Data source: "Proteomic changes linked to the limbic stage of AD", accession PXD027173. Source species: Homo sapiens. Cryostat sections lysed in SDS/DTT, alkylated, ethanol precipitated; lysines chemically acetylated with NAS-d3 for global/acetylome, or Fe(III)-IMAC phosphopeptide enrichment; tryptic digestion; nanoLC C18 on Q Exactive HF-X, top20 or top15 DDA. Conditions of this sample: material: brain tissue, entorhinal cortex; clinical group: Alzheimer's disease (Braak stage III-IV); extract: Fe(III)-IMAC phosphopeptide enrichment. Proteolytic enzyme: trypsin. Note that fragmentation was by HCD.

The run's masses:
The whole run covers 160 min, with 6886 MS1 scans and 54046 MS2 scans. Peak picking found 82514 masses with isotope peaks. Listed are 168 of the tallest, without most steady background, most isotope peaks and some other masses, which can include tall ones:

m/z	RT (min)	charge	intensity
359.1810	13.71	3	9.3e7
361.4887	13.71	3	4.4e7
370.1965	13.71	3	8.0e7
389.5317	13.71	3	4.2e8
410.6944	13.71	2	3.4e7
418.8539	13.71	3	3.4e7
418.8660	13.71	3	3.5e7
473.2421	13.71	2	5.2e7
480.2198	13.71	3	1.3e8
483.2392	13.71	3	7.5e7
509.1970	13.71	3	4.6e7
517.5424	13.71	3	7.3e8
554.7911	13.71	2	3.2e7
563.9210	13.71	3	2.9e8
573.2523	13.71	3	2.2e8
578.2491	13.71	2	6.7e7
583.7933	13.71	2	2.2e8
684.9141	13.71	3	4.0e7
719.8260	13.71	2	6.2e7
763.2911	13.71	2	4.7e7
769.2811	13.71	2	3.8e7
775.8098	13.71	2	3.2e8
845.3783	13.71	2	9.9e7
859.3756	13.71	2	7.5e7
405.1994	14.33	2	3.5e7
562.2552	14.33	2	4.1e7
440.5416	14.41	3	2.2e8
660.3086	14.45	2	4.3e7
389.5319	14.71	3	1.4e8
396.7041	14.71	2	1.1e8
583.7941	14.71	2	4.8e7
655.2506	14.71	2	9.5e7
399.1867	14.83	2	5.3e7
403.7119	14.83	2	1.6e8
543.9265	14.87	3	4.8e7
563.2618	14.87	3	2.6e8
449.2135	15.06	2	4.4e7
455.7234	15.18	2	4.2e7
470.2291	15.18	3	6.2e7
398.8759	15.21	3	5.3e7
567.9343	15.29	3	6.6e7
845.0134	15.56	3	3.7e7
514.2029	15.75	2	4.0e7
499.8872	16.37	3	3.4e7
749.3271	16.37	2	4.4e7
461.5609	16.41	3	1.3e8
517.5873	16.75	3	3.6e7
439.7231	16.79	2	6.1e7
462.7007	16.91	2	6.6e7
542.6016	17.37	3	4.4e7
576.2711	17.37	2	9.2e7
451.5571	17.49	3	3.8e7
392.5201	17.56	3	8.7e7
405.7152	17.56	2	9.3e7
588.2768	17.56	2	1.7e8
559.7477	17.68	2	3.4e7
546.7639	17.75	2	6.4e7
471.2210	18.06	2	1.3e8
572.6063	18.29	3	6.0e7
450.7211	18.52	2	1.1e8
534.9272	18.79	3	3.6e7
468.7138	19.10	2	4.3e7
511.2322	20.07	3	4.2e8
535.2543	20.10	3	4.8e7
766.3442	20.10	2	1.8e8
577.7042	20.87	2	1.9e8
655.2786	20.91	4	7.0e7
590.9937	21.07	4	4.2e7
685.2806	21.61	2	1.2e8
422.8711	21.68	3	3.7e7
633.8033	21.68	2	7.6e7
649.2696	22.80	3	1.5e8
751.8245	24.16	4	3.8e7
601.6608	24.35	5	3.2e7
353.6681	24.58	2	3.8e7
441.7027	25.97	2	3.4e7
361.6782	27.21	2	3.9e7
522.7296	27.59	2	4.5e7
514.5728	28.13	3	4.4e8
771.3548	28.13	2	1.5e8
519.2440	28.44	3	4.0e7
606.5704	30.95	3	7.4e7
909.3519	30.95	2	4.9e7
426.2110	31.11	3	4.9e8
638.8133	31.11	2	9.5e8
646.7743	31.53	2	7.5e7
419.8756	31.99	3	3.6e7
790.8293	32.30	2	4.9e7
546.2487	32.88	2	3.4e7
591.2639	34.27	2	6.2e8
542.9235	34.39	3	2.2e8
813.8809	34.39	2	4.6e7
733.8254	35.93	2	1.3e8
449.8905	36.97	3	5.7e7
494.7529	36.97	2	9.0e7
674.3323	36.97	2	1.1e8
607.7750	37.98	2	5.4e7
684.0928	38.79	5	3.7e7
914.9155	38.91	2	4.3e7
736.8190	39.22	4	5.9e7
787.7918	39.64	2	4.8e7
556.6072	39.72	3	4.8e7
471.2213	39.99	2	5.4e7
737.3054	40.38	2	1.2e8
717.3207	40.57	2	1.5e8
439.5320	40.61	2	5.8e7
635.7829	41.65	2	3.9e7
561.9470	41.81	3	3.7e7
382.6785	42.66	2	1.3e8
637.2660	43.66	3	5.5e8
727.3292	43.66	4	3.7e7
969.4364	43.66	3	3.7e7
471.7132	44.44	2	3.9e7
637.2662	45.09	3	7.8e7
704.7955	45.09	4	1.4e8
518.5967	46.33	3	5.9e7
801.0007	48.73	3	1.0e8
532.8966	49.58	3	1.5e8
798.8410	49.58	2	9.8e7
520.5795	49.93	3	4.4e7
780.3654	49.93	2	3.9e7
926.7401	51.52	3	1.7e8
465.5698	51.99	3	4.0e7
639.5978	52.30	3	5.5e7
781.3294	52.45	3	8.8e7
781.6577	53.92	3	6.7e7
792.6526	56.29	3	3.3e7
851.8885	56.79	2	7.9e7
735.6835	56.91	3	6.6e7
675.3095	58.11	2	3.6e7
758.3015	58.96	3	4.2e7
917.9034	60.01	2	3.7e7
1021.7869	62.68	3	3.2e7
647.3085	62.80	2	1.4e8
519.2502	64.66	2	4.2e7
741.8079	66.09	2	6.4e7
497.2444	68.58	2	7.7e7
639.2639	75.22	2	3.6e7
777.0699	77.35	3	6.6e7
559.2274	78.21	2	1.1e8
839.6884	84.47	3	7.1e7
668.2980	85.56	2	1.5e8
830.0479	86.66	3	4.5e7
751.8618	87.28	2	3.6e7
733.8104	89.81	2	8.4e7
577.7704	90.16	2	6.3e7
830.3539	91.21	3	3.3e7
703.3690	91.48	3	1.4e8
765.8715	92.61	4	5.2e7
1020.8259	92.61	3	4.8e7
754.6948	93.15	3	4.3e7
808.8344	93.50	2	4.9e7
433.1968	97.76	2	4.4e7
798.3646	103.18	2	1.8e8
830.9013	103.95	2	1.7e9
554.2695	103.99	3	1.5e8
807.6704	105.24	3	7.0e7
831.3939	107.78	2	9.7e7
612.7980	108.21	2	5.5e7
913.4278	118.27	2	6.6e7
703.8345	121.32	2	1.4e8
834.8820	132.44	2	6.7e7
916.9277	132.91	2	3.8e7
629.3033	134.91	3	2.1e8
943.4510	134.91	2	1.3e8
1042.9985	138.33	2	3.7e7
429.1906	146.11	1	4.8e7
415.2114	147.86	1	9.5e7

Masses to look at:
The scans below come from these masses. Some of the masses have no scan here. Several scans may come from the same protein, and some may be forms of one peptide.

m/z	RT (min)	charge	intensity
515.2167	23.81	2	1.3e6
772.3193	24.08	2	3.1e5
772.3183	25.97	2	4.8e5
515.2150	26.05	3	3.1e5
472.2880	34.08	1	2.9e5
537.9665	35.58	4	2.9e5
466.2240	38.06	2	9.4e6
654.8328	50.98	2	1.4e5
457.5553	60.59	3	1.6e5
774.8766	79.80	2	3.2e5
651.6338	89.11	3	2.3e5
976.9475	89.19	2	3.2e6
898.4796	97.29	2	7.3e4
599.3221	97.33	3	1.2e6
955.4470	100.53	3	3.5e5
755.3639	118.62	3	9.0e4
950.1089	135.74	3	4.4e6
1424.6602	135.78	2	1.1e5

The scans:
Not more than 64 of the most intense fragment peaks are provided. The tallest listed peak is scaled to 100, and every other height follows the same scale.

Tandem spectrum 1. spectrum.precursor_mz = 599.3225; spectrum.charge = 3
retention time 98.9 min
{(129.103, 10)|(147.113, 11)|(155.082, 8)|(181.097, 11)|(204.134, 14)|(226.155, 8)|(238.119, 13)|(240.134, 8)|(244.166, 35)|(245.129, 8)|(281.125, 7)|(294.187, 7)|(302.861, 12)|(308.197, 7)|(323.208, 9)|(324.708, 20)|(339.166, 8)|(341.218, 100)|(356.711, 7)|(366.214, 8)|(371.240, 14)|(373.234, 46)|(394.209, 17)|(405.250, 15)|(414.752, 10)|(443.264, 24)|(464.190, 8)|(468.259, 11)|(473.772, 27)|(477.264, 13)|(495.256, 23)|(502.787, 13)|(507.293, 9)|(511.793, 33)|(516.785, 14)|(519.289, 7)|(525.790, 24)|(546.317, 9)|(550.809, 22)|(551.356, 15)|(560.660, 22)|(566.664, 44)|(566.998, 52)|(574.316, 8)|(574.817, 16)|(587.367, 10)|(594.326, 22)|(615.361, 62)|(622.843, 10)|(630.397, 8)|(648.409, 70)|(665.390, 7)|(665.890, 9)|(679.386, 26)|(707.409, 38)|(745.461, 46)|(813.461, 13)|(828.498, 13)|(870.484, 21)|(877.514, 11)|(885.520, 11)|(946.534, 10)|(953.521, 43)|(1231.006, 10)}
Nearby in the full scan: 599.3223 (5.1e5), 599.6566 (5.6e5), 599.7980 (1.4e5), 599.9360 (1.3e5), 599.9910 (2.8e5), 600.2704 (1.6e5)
Likeliest peptide: LTRPFPTGT[+79.9663]PPPLPPK - 0.99
Fragment matches: y1-18 at 129.103; y1 at 147.113; y2-18 at 226.155; y2 at 244.166; internal-PF at 245.129; internal-PPL at 308.197; y3-18 at 323.208; y6^2+ at 324.708; y3 at 341.218; b6^2+ at 356.711; b3 at 371.240; y7^2+ at 373.234; internal-PPPL at 405.250; y8-98^2+ at 414.752; y9-98^2+ at 443.264; b9-98^2+ at 477.264; b10-98^2+ at 525.790; y5 at 551.356; p-98^3+ at 566.664; p-98^3+ M+1 at 566.998; b11-98^2+ at 574.316; a5 at 587.367; b5 at 615.361; b12-98^2+ at 622.843; y6 at 648.409; b13-98^2+ at 679.386; y7 at 745.461; b7 at 813.461; y8-98 at 828.498; b8 at 870.484; y9-98 at 885.520; b9-98 at 953.521

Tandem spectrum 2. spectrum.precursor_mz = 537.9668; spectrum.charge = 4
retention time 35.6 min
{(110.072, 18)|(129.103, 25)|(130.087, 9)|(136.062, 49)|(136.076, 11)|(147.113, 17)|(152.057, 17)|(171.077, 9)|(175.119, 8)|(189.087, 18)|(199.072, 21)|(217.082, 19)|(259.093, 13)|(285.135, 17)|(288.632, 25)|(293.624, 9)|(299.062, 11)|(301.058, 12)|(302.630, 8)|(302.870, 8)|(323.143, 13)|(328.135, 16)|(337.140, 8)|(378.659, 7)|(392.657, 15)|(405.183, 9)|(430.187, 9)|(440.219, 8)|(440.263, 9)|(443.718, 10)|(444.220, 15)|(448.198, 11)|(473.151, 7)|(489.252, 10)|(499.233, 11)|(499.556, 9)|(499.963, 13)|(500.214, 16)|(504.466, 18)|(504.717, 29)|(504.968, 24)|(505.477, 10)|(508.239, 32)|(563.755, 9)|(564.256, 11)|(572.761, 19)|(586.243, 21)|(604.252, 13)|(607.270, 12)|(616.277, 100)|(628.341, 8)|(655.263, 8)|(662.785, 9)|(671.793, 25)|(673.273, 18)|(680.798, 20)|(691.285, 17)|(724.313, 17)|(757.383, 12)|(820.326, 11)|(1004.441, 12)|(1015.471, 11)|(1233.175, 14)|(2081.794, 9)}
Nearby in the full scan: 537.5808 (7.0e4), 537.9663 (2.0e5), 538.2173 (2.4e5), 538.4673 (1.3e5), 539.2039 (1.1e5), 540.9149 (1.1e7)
Likeliest peptide: HFYS[+79.9663]SSESEEEEESHKK - 0.60; HFYSS[+79.9663]SESEEEEESHKK - 0.35
These differ only in where the modification sits.
Fragment matches for the leading candidate: immonium H at 110.072; y1-18 at 129.103; y1-17 at 130.087; immonium Y at 136.076; y1 at 147.113; internal-SE-28 at 189.087; internal-SE-18 at 199.072; internal-SE at 217.082; internal-EE at 259.093; b2 at 285.135; b5-98^2+ at 302.630; b3-18 at 430.187; y7^2+ at 443.718; b3 at 448.198; y8-18^2+ at 499.233; y8^2+ at 508.239; y9-18^2+ at 563.755; y9-18^2+ M+1 at 564.256; y9^2+ at 572.761; b5-98 at 604.252; y10-18^2+ at 607.270; y10^2+ at 616.277; y5 at 628.341; y11-18^2+ at 671.793; y11^2+ at 680.798; b6-98 at 691.285; y12^2+ at 724.313; y6 at 757.383; b7-98 at 820.326; y8 at 1015.471

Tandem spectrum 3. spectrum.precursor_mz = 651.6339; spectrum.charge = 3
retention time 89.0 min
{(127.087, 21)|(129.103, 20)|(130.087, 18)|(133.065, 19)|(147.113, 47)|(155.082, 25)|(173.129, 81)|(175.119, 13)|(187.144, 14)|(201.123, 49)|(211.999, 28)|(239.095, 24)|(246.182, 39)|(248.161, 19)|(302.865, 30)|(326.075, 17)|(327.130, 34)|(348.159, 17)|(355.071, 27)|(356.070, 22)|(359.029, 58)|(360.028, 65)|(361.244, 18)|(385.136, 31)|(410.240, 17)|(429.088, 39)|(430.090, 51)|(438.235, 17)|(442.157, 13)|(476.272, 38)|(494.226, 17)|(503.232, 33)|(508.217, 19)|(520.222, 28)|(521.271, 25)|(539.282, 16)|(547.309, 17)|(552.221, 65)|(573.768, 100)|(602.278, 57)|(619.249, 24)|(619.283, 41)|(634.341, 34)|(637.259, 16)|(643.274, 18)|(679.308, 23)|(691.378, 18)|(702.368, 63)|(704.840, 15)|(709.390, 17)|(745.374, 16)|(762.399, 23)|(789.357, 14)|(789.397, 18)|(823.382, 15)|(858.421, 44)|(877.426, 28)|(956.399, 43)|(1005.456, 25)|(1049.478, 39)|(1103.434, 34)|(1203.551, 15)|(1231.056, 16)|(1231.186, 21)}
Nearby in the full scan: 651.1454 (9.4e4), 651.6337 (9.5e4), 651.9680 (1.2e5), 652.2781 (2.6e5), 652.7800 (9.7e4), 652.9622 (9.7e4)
Likeliest peptide: T[+79.9663]GSPLTIGPGN[+0.9840]DQSATEVK - 0.90
Fragment matches: y1-18 at 129.103; y1-17 at 130.087; y1 at 147.113; y2 at 246.182; b3 at 326.075; internal-GPGN[+0.9840] at 327.130; internal-PGN[+0.9840]D at 385.136; b5-98 at 438.235; y4 at 476.272; b6-98 at 539.282; y5 at 547.309; y11^2+ at 573.768; y12^2+ at 602.278; b6-18 at 619.249; y6 at 634.341; b6 at 637.259; b8-98 at 709.390; y7-17 at 745.374; y7 at 762.399; b8-18 at 789.357; y8 at 877.426; y10 at 1049.478; y12 at 1203.551

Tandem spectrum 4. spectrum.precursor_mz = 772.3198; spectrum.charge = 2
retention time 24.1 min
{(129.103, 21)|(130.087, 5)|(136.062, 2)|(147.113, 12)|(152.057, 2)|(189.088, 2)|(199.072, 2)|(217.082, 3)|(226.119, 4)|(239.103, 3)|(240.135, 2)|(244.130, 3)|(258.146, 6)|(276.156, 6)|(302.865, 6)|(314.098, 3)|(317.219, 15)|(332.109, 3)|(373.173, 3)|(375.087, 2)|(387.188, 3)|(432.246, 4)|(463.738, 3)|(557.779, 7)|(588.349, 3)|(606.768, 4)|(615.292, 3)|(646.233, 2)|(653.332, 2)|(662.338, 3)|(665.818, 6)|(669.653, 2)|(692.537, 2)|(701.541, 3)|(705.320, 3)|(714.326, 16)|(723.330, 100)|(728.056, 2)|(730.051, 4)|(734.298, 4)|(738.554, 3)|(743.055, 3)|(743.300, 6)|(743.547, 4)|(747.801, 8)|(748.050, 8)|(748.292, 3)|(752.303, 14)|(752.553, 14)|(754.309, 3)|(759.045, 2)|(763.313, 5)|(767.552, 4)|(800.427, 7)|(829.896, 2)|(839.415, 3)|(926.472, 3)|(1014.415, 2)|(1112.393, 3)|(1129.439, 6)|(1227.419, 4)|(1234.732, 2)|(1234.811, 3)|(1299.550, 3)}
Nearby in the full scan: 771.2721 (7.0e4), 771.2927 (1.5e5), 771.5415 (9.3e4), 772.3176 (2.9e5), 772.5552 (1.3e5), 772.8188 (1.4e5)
Likeliest peptide: DTDSTGS[+79.9663]PDRDGIK - 0.95
Fragment matches: y1-18 at 129.103; y1-17 at 130.087; y1 at 147.113; a2 at 189.088; b2-18 at 199.072; b2 at 217.082; b3-18 at 314.098; y3 at 317.219; b3 at 332.109; y4 at 432.246; y9-98^2+ at 463.738; y11-98^2+ at 557.779; y5 at 588.349; y11^2+ at 606.768; y12-98^2+ at 615.292; b7-98 at 646.233; y13-98^2+ at 665.818; p-98^2+ at 723.330; p-18^2+ at 763.313; y7 at 800.427; y9-98 at 926.472; b10-98 at 1014.415; b10 at 1112.393; b11-98 at 1129.439; b11 at 1227.419; b13-98 at 1299.550

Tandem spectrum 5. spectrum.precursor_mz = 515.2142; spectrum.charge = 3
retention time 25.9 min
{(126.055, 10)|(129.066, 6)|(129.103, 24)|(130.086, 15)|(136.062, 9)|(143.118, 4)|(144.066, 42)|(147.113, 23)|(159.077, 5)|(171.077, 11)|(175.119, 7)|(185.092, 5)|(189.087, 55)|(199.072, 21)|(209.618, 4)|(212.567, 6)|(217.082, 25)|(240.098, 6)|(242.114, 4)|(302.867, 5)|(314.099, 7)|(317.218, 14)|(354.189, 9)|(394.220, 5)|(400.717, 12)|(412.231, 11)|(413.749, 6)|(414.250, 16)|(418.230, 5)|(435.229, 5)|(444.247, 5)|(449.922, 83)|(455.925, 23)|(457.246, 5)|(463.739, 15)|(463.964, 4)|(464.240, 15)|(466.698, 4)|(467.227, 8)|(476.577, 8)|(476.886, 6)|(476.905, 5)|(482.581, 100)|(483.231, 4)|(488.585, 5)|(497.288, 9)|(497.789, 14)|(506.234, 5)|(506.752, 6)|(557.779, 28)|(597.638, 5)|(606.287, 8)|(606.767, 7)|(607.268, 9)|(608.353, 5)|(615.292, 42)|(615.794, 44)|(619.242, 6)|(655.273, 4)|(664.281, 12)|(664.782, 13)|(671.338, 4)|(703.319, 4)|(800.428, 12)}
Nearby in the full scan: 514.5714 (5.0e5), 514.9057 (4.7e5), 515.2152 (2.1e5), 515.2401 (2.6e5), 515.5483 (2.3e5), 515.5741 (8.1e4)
The same neutral mass as scan 4, at another charge, but 2 min later. Shared peaks include that scan's b2, y1, y3, y7 and y11^2+.
Likeliest peptide: DTDSTGS[+79.9663]PDRDGIK - 0.99
Fragment matches: y1-18 at 129.103; y1-17 at 130.086; y1 at 147.113; a2 at 189.087; b2-18 at 199.072; b2 at 217.082; b3-18 at 314.099; y3 at 317.218; y7^2+ at 400.717; y8-98^2+ at 435.229; y9-98^2+ at 463.739; y9-98^2+ M+1 at 464.240; y11-98^2+ at 557.779; y11^2+ at 606.767; y11^2+ M+1 at 607.268; y12-98^2+ at 615.292; y12-98^2+ M+1 at 615.794; y12-18^2+ at 655.273; y12^2+ at 664.281; y12^2+ M+1 at 664.782; y7 at 800.428

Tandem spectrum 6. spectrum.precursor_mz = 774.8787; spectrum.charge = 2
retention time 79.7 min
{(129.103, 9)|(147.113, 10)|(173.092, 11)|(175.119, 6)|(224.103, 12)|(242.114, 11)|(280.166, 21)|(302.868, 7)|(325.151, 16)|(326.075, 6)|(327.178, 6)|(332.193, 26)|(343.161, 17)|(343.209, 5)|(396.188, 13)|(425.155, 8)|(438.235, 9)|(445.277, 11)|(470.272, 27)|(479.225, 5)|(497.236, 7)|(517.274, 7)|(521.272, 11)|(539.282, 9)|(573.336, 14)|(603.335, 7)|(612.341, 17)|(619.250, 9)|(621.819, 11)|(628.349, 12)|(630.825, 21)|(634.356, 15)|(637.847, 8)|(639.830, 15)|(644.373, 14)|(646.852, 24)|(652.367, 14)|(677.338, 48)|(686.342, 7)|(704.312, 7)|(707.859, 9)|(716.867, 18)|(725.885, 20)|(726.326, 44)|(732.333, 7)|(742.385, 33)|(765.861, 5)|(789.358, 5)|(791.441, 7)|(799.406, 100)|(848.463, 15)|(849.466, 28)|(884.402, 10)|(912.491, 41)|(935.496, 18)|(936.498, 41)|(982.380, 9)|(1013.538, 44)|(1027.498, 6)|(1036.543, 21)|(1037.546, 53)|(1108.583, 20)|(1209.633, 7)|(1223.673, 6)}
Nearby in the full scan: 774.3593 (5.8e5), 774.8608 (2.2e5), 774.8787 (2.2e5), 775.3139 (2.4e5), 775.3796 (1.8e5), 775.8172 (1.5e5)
Likeliest peptide: TGS[+79.9663]PLTIGPGASSPAR - 0.95
Fragment matches: y1 at 175.119; b4-98 at 325.151; b3 at 326.075; internal-ASSP at 343.161; y3 at 343.209; b5-98 at 438.235; internal-PGASSP at 497.236; y5 at 517.274; b6-98 at 539.282; y13-18^2+ at 603.335; y13^2+ at 612.341; b6-18 at 619.250; y14-98^2+ at 646.852; b7-98 at 652.367; p-98^2+ at 725.885; b7-18 at 732.333; y8 at 742.385; b8-18 at 789.358; y9 at 799.406; y10 at 912.491; y11 at 1013.538; y13 at 1223.673

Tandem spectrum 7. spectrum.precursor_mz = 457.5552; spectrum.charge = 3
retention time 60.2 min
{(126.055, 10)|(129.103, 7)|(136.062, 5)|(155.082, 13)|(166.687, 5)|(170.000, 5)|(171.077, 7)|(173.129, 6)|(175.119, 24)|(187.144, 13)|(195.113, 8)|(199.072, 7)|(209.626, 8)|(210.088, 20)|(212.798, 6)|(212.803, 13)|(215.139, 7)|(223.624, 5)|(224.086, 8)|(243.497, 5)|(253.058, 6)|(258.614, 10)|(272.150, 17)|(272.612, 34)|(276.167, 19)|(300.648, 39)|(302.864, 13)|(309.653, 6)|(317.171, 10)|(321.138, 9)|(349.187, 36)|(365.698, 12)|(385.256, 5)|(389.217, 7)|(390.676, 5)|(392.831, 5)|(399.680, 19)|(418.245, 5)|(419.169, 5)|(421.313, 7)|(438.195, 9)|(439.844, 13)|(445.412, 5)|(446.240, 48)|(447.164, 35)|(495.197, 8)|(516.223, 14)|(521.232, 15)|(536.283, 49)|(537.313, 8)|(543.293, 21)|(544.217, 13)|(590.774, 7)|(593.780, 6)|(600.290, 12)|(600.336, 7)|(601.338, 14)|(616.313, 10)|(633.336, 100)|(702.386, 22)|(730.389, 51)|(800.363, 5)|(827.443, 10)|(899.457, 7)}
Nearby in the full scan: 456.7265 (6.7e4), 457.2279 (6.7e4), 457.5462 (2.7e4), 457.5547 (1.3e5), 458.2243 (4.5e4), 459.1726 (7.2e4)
Likeliest peptide: AT[+79.9663]PPPPPPPTYR - 0.98
Fragment matches: b2-98 at 155.082; y1 at 175.119; internal-PP at 195.113; b2 at 253.058; y5^2+ at 317.171; b4-98 at 349.187; y6^2+ at 365.698; internal-PPPP at 389.217; a4 at 419.169; b5-98 at 446.240; b4 at 447.164; a5 at 516.223; y4 at 536.283; b6-98 at 543.293; b5 at 544.217; y5-17 at 616.313; y5 at 633.336; y6 at 730.389; y7 at 827.443

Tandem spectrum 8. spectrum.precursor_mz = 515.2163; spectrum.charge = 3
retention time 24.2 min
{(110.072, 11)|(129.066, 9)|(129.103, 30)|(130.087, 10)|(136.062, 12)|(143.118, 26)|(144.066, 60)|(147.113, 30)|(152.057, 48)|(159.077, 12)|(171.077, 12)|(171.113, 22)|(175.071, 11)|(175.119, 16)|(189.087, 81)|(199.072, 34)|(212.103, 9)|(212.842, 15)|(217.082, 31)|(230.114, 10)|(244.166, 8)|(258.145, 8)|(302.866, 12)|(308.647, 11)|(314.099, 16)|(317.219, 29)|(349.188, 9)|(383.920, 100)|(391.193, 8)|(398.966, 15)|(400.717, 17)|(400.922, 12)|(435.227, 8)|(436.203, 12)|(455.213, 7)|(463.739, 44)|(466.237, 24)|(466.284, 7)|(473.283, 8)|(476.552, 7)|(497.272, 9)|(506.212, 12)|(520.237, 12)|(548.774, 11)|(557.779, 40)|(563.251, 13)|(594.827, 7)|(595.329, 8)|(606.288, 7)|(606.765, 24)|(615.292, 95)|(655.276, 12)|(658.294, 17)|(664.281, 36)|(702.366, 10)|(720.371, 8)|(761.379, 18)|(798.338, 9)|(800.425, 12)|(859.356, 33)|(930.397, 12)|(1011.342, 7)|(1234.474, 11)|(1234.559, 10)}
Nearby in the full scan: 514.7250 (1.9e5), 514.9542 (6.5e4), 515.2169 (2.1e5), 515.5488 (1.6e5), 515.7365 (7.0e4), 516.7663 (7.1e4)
The same neutral mass as scan 4, in a different charge state and at about the same time. Recurring here: that scan's b2, y1, y3, y7 and y11^2+.
Likeliest peptide: DTDSTGS[+79.9663]PDRDGIK - 0.99
Fragment matches: y1-18 at 129.103; y1-17 at 130.087; internal-GI-28 at 143.118; y1 at 147.113; internal-TG at 159.077; internal-GI at 171.113; a2 at 189.087; b2-18 at 199.072; b2 at 217.082; b3-18 at 314.099; y3 at 317.219; y7^2+ at 400.717; y8-98^2+ at 435.227; y9-98^2+ at 463.739; y11-98^2+ at 557.779; y10^2+ at 563.251; y11^2+ at 606.765; y12-98^2+ at 615.292; y12-18^2+ at 655.276; y12^2+ at 664.281; y7 at 800.425

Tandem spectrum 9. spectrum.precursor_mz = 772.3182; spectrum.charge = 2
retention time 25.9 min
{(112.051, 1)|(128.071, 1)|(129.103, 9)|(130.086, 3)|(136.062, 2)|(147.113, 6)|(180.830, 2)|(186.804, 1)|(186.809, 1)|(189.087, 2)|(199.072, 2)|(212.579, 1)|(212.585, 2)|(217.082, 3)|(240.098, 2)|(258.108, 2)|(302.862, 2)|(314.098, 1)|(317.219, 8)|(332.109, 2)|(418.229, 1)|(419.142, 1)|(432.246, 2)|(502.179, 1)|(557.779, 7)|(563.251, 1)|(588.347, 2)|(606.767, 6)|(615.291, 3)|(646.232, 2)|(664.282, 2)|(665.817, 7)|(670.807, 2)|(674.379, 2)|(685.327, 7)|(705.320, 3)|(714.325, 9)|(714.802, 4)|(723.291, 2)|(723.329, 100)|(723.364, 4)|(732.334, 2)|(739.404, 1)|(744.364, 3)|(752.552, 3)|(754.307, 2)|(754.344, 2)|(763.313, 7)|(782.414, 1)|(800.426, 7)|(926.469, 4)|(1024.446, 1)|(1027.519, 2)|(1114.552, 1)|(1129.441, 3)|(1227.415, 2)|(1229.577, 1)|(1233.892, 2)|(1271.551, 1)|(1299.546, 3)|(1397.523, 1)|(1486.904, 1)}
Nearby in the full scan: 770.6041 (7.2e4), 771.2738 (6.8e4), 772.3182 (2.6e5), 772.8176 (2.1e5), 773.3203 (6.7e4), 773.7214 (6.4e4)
Same neutral mass as scan 5, in a different charge state and at about the same time. The peaks in common include scan 5's b2, y1, y3, y7, y11^2+ and y12^2+.
Likeliest peptide: DTDSTGS[+79.9663]PDRDGIK - 0.98
Fragment matches: y1-18 at 129.103; y1-17 at 130.086; y1 at 147.113; a2 at 189.087; b2-18 at 199.072; b2 at 217.082; b3-18 at 314.098; y3 at 317.219; b3 at 332.109; b4 at 419.142; y4 at 432.246; b5-18 at 502.179; y11-98^2+ at 557.779; y10^2+ at 563.251; y5 at 588.347; y11^2+ at 606.767; y12-98^2+ at 615.291; b7-98 at 646.232; y12^2+ at 664.282; y13-98^2+ at 665.817; y13^2+ at 714.802; p-98^2+ at 723.329; p-18^2+ at 763.313; y7-18 at 782.414; y7 at 800.426; y9-98 at 926.469; y9 at 1024.446; y10-98 at 1027.519; y11-98 at 1114.552; b11-98 at 1129.441; b11 at 1227.415; y12-98 at 1229.577; b13-98 at 1299.546; b13 at 1397.523

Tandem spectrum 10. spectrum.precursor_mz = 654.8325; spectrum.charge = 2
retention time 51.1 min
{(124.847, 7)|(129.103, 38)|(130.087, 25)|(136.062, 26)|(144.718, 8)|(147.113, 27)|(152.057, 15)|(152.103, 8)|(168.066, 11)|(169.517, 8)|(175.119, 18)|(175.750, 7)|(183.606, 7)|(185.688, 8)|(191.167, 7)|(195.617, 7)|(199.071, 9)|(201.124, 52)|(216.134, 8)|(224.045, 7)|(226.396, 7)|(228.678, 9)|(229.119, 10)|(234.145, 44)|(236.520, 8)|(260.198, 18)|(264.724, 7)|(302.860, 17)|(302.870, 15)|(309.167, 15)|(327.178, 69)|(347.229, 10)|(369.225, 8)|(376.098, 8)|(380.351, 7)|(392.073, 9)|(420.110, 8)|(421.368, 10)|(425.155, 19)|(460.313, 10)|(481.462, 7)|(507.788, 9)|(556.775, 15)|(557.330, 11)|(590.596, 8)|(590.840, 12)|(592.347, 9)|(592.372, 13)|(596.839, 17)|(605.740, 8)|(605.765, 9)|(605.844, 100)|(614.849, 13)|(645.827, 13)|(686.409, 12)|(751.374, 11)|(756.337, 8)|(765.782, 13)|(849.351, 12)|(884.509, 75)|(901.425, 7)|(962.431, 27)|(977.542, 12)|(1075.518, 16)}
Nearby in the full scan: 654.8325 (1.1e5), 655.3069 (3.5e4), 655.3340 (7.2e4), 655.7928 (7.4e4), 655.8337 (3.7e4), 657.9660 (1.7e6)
Likeliest peptide: RST[+79.9663]PTPELISK - 0.60; RS[+79.9663]TPTPELISK - 0.40
These differ only in where the modification sits.
Fragment matches for the leading candidate: y1-18 at 129.103; y1-17 at 130.087; y1 at 147.113; internal-IS at 201.124; y2-18 at 216.134; y2 at 234.145; b3-98 at 327.178; y3 at 347.229; b3 at 425.155; y4 at 460.313; p-98^2+ at 605.844; p-18^2+ at 645.827; y6 at 686.409; b7-98 at 751.374; b7 at 849.351; y8 at 884.509; b8 at 962.431; b9-98 at 977.542; b9 at 1075.518

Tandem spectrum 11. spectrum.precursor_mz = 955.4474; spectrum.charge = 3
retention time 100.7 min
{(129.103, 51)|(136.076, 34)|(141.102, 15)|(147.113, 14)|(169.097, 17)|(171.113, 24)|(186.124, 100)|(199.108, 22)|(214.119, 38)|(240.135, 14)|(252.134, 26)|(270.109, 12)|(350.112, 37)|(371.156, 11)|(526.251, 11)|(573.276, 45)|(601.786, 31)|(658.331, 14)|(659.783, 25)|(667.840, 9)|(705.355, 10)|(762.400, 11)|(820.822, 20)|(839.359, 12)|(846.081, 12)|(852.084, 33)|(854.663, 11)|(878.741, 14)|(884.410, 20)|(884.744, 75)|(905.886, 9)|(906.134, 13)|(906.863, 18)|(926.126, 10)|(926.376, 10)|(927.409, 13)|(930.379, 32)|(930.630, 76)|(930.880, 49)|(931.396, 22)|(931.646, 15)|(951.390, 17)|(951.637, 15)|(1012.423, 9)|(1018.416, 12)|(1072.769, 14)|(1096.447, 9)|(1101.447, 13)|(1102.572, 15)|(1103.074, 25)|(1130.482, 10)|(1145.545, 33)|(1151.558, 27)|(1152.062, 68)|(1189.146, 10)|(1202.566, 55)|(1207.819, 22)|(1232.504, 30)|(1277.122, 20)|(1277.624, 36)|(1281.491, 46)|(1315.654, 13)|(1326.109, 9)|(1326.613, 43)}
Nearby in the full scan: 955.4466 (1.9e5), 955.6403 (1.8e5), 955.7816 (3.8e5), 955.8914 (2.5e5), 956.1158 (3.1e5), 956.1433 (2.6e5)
Likeliest peptide: NVPAT[+79.9663]PPRTGS[+79.9663]PLTIGPGNDQSATEVK - 0.85
Fragment matches: y1-18 at 129.103; y1 at 147.113; a2 at 186.124; b2 at 214.119; internal-PAT[+79.9663] at 350.112; y11^2+ at 573.276; y12^2+ at 601.786; y13^2+ at 658.331; y7 at 762.400; y25^3+ at 884.410; y22-98^2+ at 1102.572; y22-98^2+ M+1 at 1103.074; y11 at 1145.545; y22^2+ at 1151.558; y22^2+ M+1 at 1152.062; y12 at 1202.566; y25-98^2+ at 1277.122; y25-98^2+ M+1 at 1277.624; y13 at 1315.654; y25^2+ at 1326.109

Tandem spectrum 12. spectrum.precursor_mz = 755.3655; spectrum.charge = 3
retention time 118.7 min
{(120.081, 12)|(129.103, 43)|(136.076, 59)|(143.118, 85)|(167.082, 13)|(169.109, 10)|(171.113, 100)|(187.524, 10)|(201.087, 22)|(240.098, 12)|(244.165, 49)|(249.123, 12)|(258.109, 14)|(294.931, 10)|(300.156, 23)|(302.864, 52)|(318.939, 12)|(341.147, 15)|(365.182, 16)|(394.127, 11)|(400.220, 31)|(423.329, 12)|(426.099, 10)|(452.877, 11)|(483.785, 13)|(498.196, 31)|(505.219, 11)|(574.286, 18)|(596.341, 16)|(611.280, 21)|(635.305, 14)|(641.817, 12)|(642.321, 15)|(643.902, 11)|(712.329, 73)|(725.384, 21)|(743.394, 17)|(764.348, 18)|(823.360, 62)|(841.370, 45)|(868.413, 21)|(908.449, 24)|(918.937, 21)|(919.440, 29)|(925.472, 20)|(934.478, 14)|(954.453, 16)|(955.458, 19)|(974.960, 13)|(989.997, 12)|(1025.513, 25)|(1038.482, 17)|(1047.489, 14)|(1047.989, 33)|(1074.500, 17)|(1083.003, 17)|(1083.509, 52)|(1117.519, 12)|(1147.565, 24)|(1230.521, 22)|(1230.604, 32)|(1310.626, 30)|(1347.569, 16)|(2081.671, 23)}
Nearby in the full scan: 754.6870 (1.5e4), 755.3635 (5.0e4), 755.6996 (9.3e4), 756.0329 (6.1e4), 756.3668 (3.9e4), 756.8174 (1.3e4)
Likeliest peptide: VAEQTFIKDDYLETISS[+79.9663]PK - 0.85; VAEQTFIKDDYLETIS[+79.9663]SPK - 0.15
These differ only in where the modification sits.
Fragment matches for the leading candidate: immonium F at 120.081; y1-18 at 129.103; immonium Y at 136.076; a2 at 143.118; b2 at 171.113; internal-AE at 201.087; internal-EQ-18 at 240.098; y2 at 244.165; internal-TF at 249.123; internal-EQ at 258.109; b3 at 300.156; internal-DDY at 394.127; y4-98 at 400.220; y4 at 498.196; b10^2+ at 574.286; y5 at 611.280; y6 at 712.329; y7-98 at 743.394; y7-18 at 823.360; y7 at 841.370; y14^2+ at 868.413; y15^2+ at 918.937; y15^2+ M+1 at 919.440; y8 at 954.453; y8 M+1 at 955.458; y17-18^2+ at 1038.482; y17^2+ at 1047.489; y17^2+ M+1 at 1047.989; y18-17^2+ at 1074.500; y18^2+ at 1083.003; y9 at 1117.519; b10 at 1147.565; b11 at 1310.626; y11 at 1347.569

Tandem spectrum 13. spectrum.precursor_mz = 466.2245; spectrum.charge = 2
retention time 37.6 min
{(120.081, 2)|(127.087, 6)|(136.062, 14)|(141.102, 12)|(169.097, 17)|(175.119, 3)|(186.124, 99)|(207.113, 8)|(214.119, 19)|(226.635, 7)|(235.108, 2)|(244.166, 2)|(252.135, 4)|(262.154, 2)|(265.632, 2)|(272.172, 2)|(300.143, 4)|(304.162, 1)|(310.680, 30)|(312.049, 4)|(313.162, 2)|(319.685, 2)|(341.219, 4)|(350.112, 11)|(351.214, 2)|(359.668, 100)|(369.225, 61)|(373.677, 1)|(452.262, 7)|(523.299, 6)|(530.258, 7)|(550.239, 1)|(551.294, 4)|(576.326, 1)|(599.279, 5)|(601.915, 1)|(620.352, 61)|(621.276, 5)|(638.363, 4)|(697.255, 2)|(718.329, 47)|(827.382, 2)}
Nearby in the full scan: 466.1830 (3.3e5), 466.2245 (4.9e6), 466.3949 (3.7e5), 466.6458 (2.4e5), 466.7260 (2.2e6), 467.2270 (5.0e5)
Likeliest peptide: NVPAT[+79.9663]PPR - 0.99
Fragment matches: internal-PA-28 at 141.102; internal-PA at 169.097; y1 at 175.119; a2 at 186.124; b2 at 214.119; y4-98^2+ at 226.635; y5-98^2+ at 262.154; y2 at 272.172; y6-98^2+ at 310.680; internal-PAT[+79.9663] at 350.112; y3-18 at 351.214; y6^2+ at 359.668; y3 at 369.225; y4-98 at 452.262; y5-98 at 523.299; y4 at 550.239; y6-98 at 620.352; y5 at 621.276; y6 at 718.329

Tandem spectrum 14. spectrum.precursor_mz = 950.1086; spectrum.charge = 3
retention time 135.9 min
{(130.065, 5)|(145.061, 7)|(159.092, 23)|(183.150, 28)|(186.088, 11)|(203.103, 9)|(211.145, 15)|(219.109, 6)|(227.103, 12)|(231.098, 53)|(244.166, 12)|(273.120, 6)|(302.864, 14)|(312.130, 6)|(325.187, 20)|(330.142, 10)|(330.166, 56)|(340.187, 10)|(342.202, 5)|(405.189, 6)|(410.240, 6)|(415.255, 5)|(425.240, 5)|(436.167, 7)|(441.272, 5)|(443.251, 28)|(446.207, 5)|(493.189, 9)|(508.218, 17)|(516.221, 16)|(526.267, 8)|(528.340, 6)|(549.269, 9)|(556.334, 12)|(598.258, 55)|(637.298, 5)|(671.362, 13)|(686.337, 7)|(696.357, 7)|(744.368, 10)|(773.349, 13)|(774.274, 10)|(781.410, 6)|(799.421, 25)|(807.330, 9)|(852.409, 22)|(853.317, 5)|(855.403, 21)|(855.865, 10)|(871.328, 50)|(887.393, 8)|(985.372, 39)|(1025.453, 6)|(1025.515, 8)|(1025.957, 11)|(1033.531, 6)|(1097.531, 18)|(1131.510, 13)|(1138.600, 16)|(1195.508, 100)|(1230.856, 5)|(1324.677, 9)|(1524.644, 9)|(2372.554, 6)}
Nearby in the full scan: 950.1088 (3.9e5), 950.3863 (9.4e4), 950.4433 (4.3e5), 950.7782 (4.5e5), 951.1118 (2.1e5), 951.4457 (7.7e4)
Likeliest peptide: TEVLLDQPEIWGSGQPINPSM[+15.9949]ES[+79.9663]PK - 0.95
Fragment matches: internal-GS at 145.061; immonium W at 159.092; internal-PI-28 at 183.150; internal-GQ at 186.088; a2 at 203.103; internal-PI at 211.145; internal-PE at 227.103; b2 at 231.098; y2 at 244.166; internal-SGQ at 273.120; internal-PIN at 325.187; internal-GSGQ at 330.142; b3 at 330.166; internal-PEI at 340.187; internal-EVL at 342.202; a4 at 415.255; b4-18 at 425.240; y7^2+ at 436.167; internal-VLLD at 441.272; b4 at 443.251; y8^2+ at 493.189; internal-PEIW at 526.267; a5 at 528.340; y10-98^2+ at 549.269; b5 at 556.334; y10^2+ at 598.258; b6 at 671.362; y7-98 at 773.349; y6 at 774.274; b7-18 at 781.410; b7 at 799.421; y7-64 at 807.330; y7-18 at 853.317; y15^2+ at 855.865; y7 at 871.328; y8-98 at 887.393; y8 at 985.372; y18^2+ at 1025.453; b9 at 1025.515; y18^2+ M+1 at 1025.957; y10-98 at 1097.531; y10-64 at 1131.510; b10 at 1138.600; y10 at 1195.508; b11 at 1324.677; y14 at 1524.644

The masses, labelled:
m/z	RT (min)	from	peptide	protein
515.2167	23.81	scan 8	DTDSTGS[+79.9663]PDRDGIK	a variant or close relative of SGIP1
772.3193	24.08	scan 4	DTDSTGS[+79.9663]PDRDGIK	a variant or close relative of SGIP1
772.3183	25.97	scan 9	DTDSTGS[+79.9663]PDRDGIK	a variant or close relative of SGIP1
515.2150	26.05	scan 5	DTDSTGS[+79.9663]PDRDGIK	a variant or close relative of SGIP1
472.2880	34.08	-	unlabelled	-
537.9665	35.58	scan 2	HFYS[+79.9663]SSESEEEEESHKK (site uncertain)	SGIP1
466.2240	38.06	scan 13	NVPAT[+79.9663]PPR	SGIP1
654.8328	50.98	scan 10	RST[+79.9663]PTPELISK (site uncertain)	SGIP1
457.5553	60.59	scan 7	AT[+79.9663]PPPPPPPTYR	SGIP1
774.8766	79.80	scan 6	TGS[+79.9663]PLTIGPGASSPAR	a variant or close relative of SGIP1
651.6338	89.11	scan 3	T[+79.9663]GSPLTIGPGN[+0.9840]DQSATEVK	SGIP1
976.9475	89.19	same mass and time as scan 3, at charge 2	T[+79.9663]GSPLTIGPGN[+0.9840]DQSATEVK	SGIP1
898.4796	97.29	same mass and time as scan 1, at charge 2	LTRPFPTGT[+79.9663]PPPLPPK	SGIP1
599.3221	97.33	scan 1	LTRPFPTGT[+79.9663]PPPLPPK	SGIP1
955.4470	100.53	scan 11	NVPAT[+79.9663]PPRTGS[+79.9663]PLTIGPGNDQSATEVK	SGIP1
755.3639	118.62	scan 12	VAEQTFIKDDYLETISS[+79.9663]PK (site uncertain)	SGIP1
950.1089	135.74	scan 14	TEVLLDQPEIWGSGQPINPSM[+15.9949]ES[+79.9663]PK	SGIP1
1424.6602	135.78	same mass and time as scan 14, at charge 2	TEVLLDQPEIWGSGQPINPSM[+15.9949]ES[+79.9663]PK	SGIP1

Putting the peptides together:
- Scans 1, 2, 3, 4, 5, 6, 7, 8, 9, 10, 11, 12, 13 and 14: 11 peptides of SH3-containing GRB2-like protein 3-interacting protein 1 (SGIP1, Q9BQI5) or of its close relatives.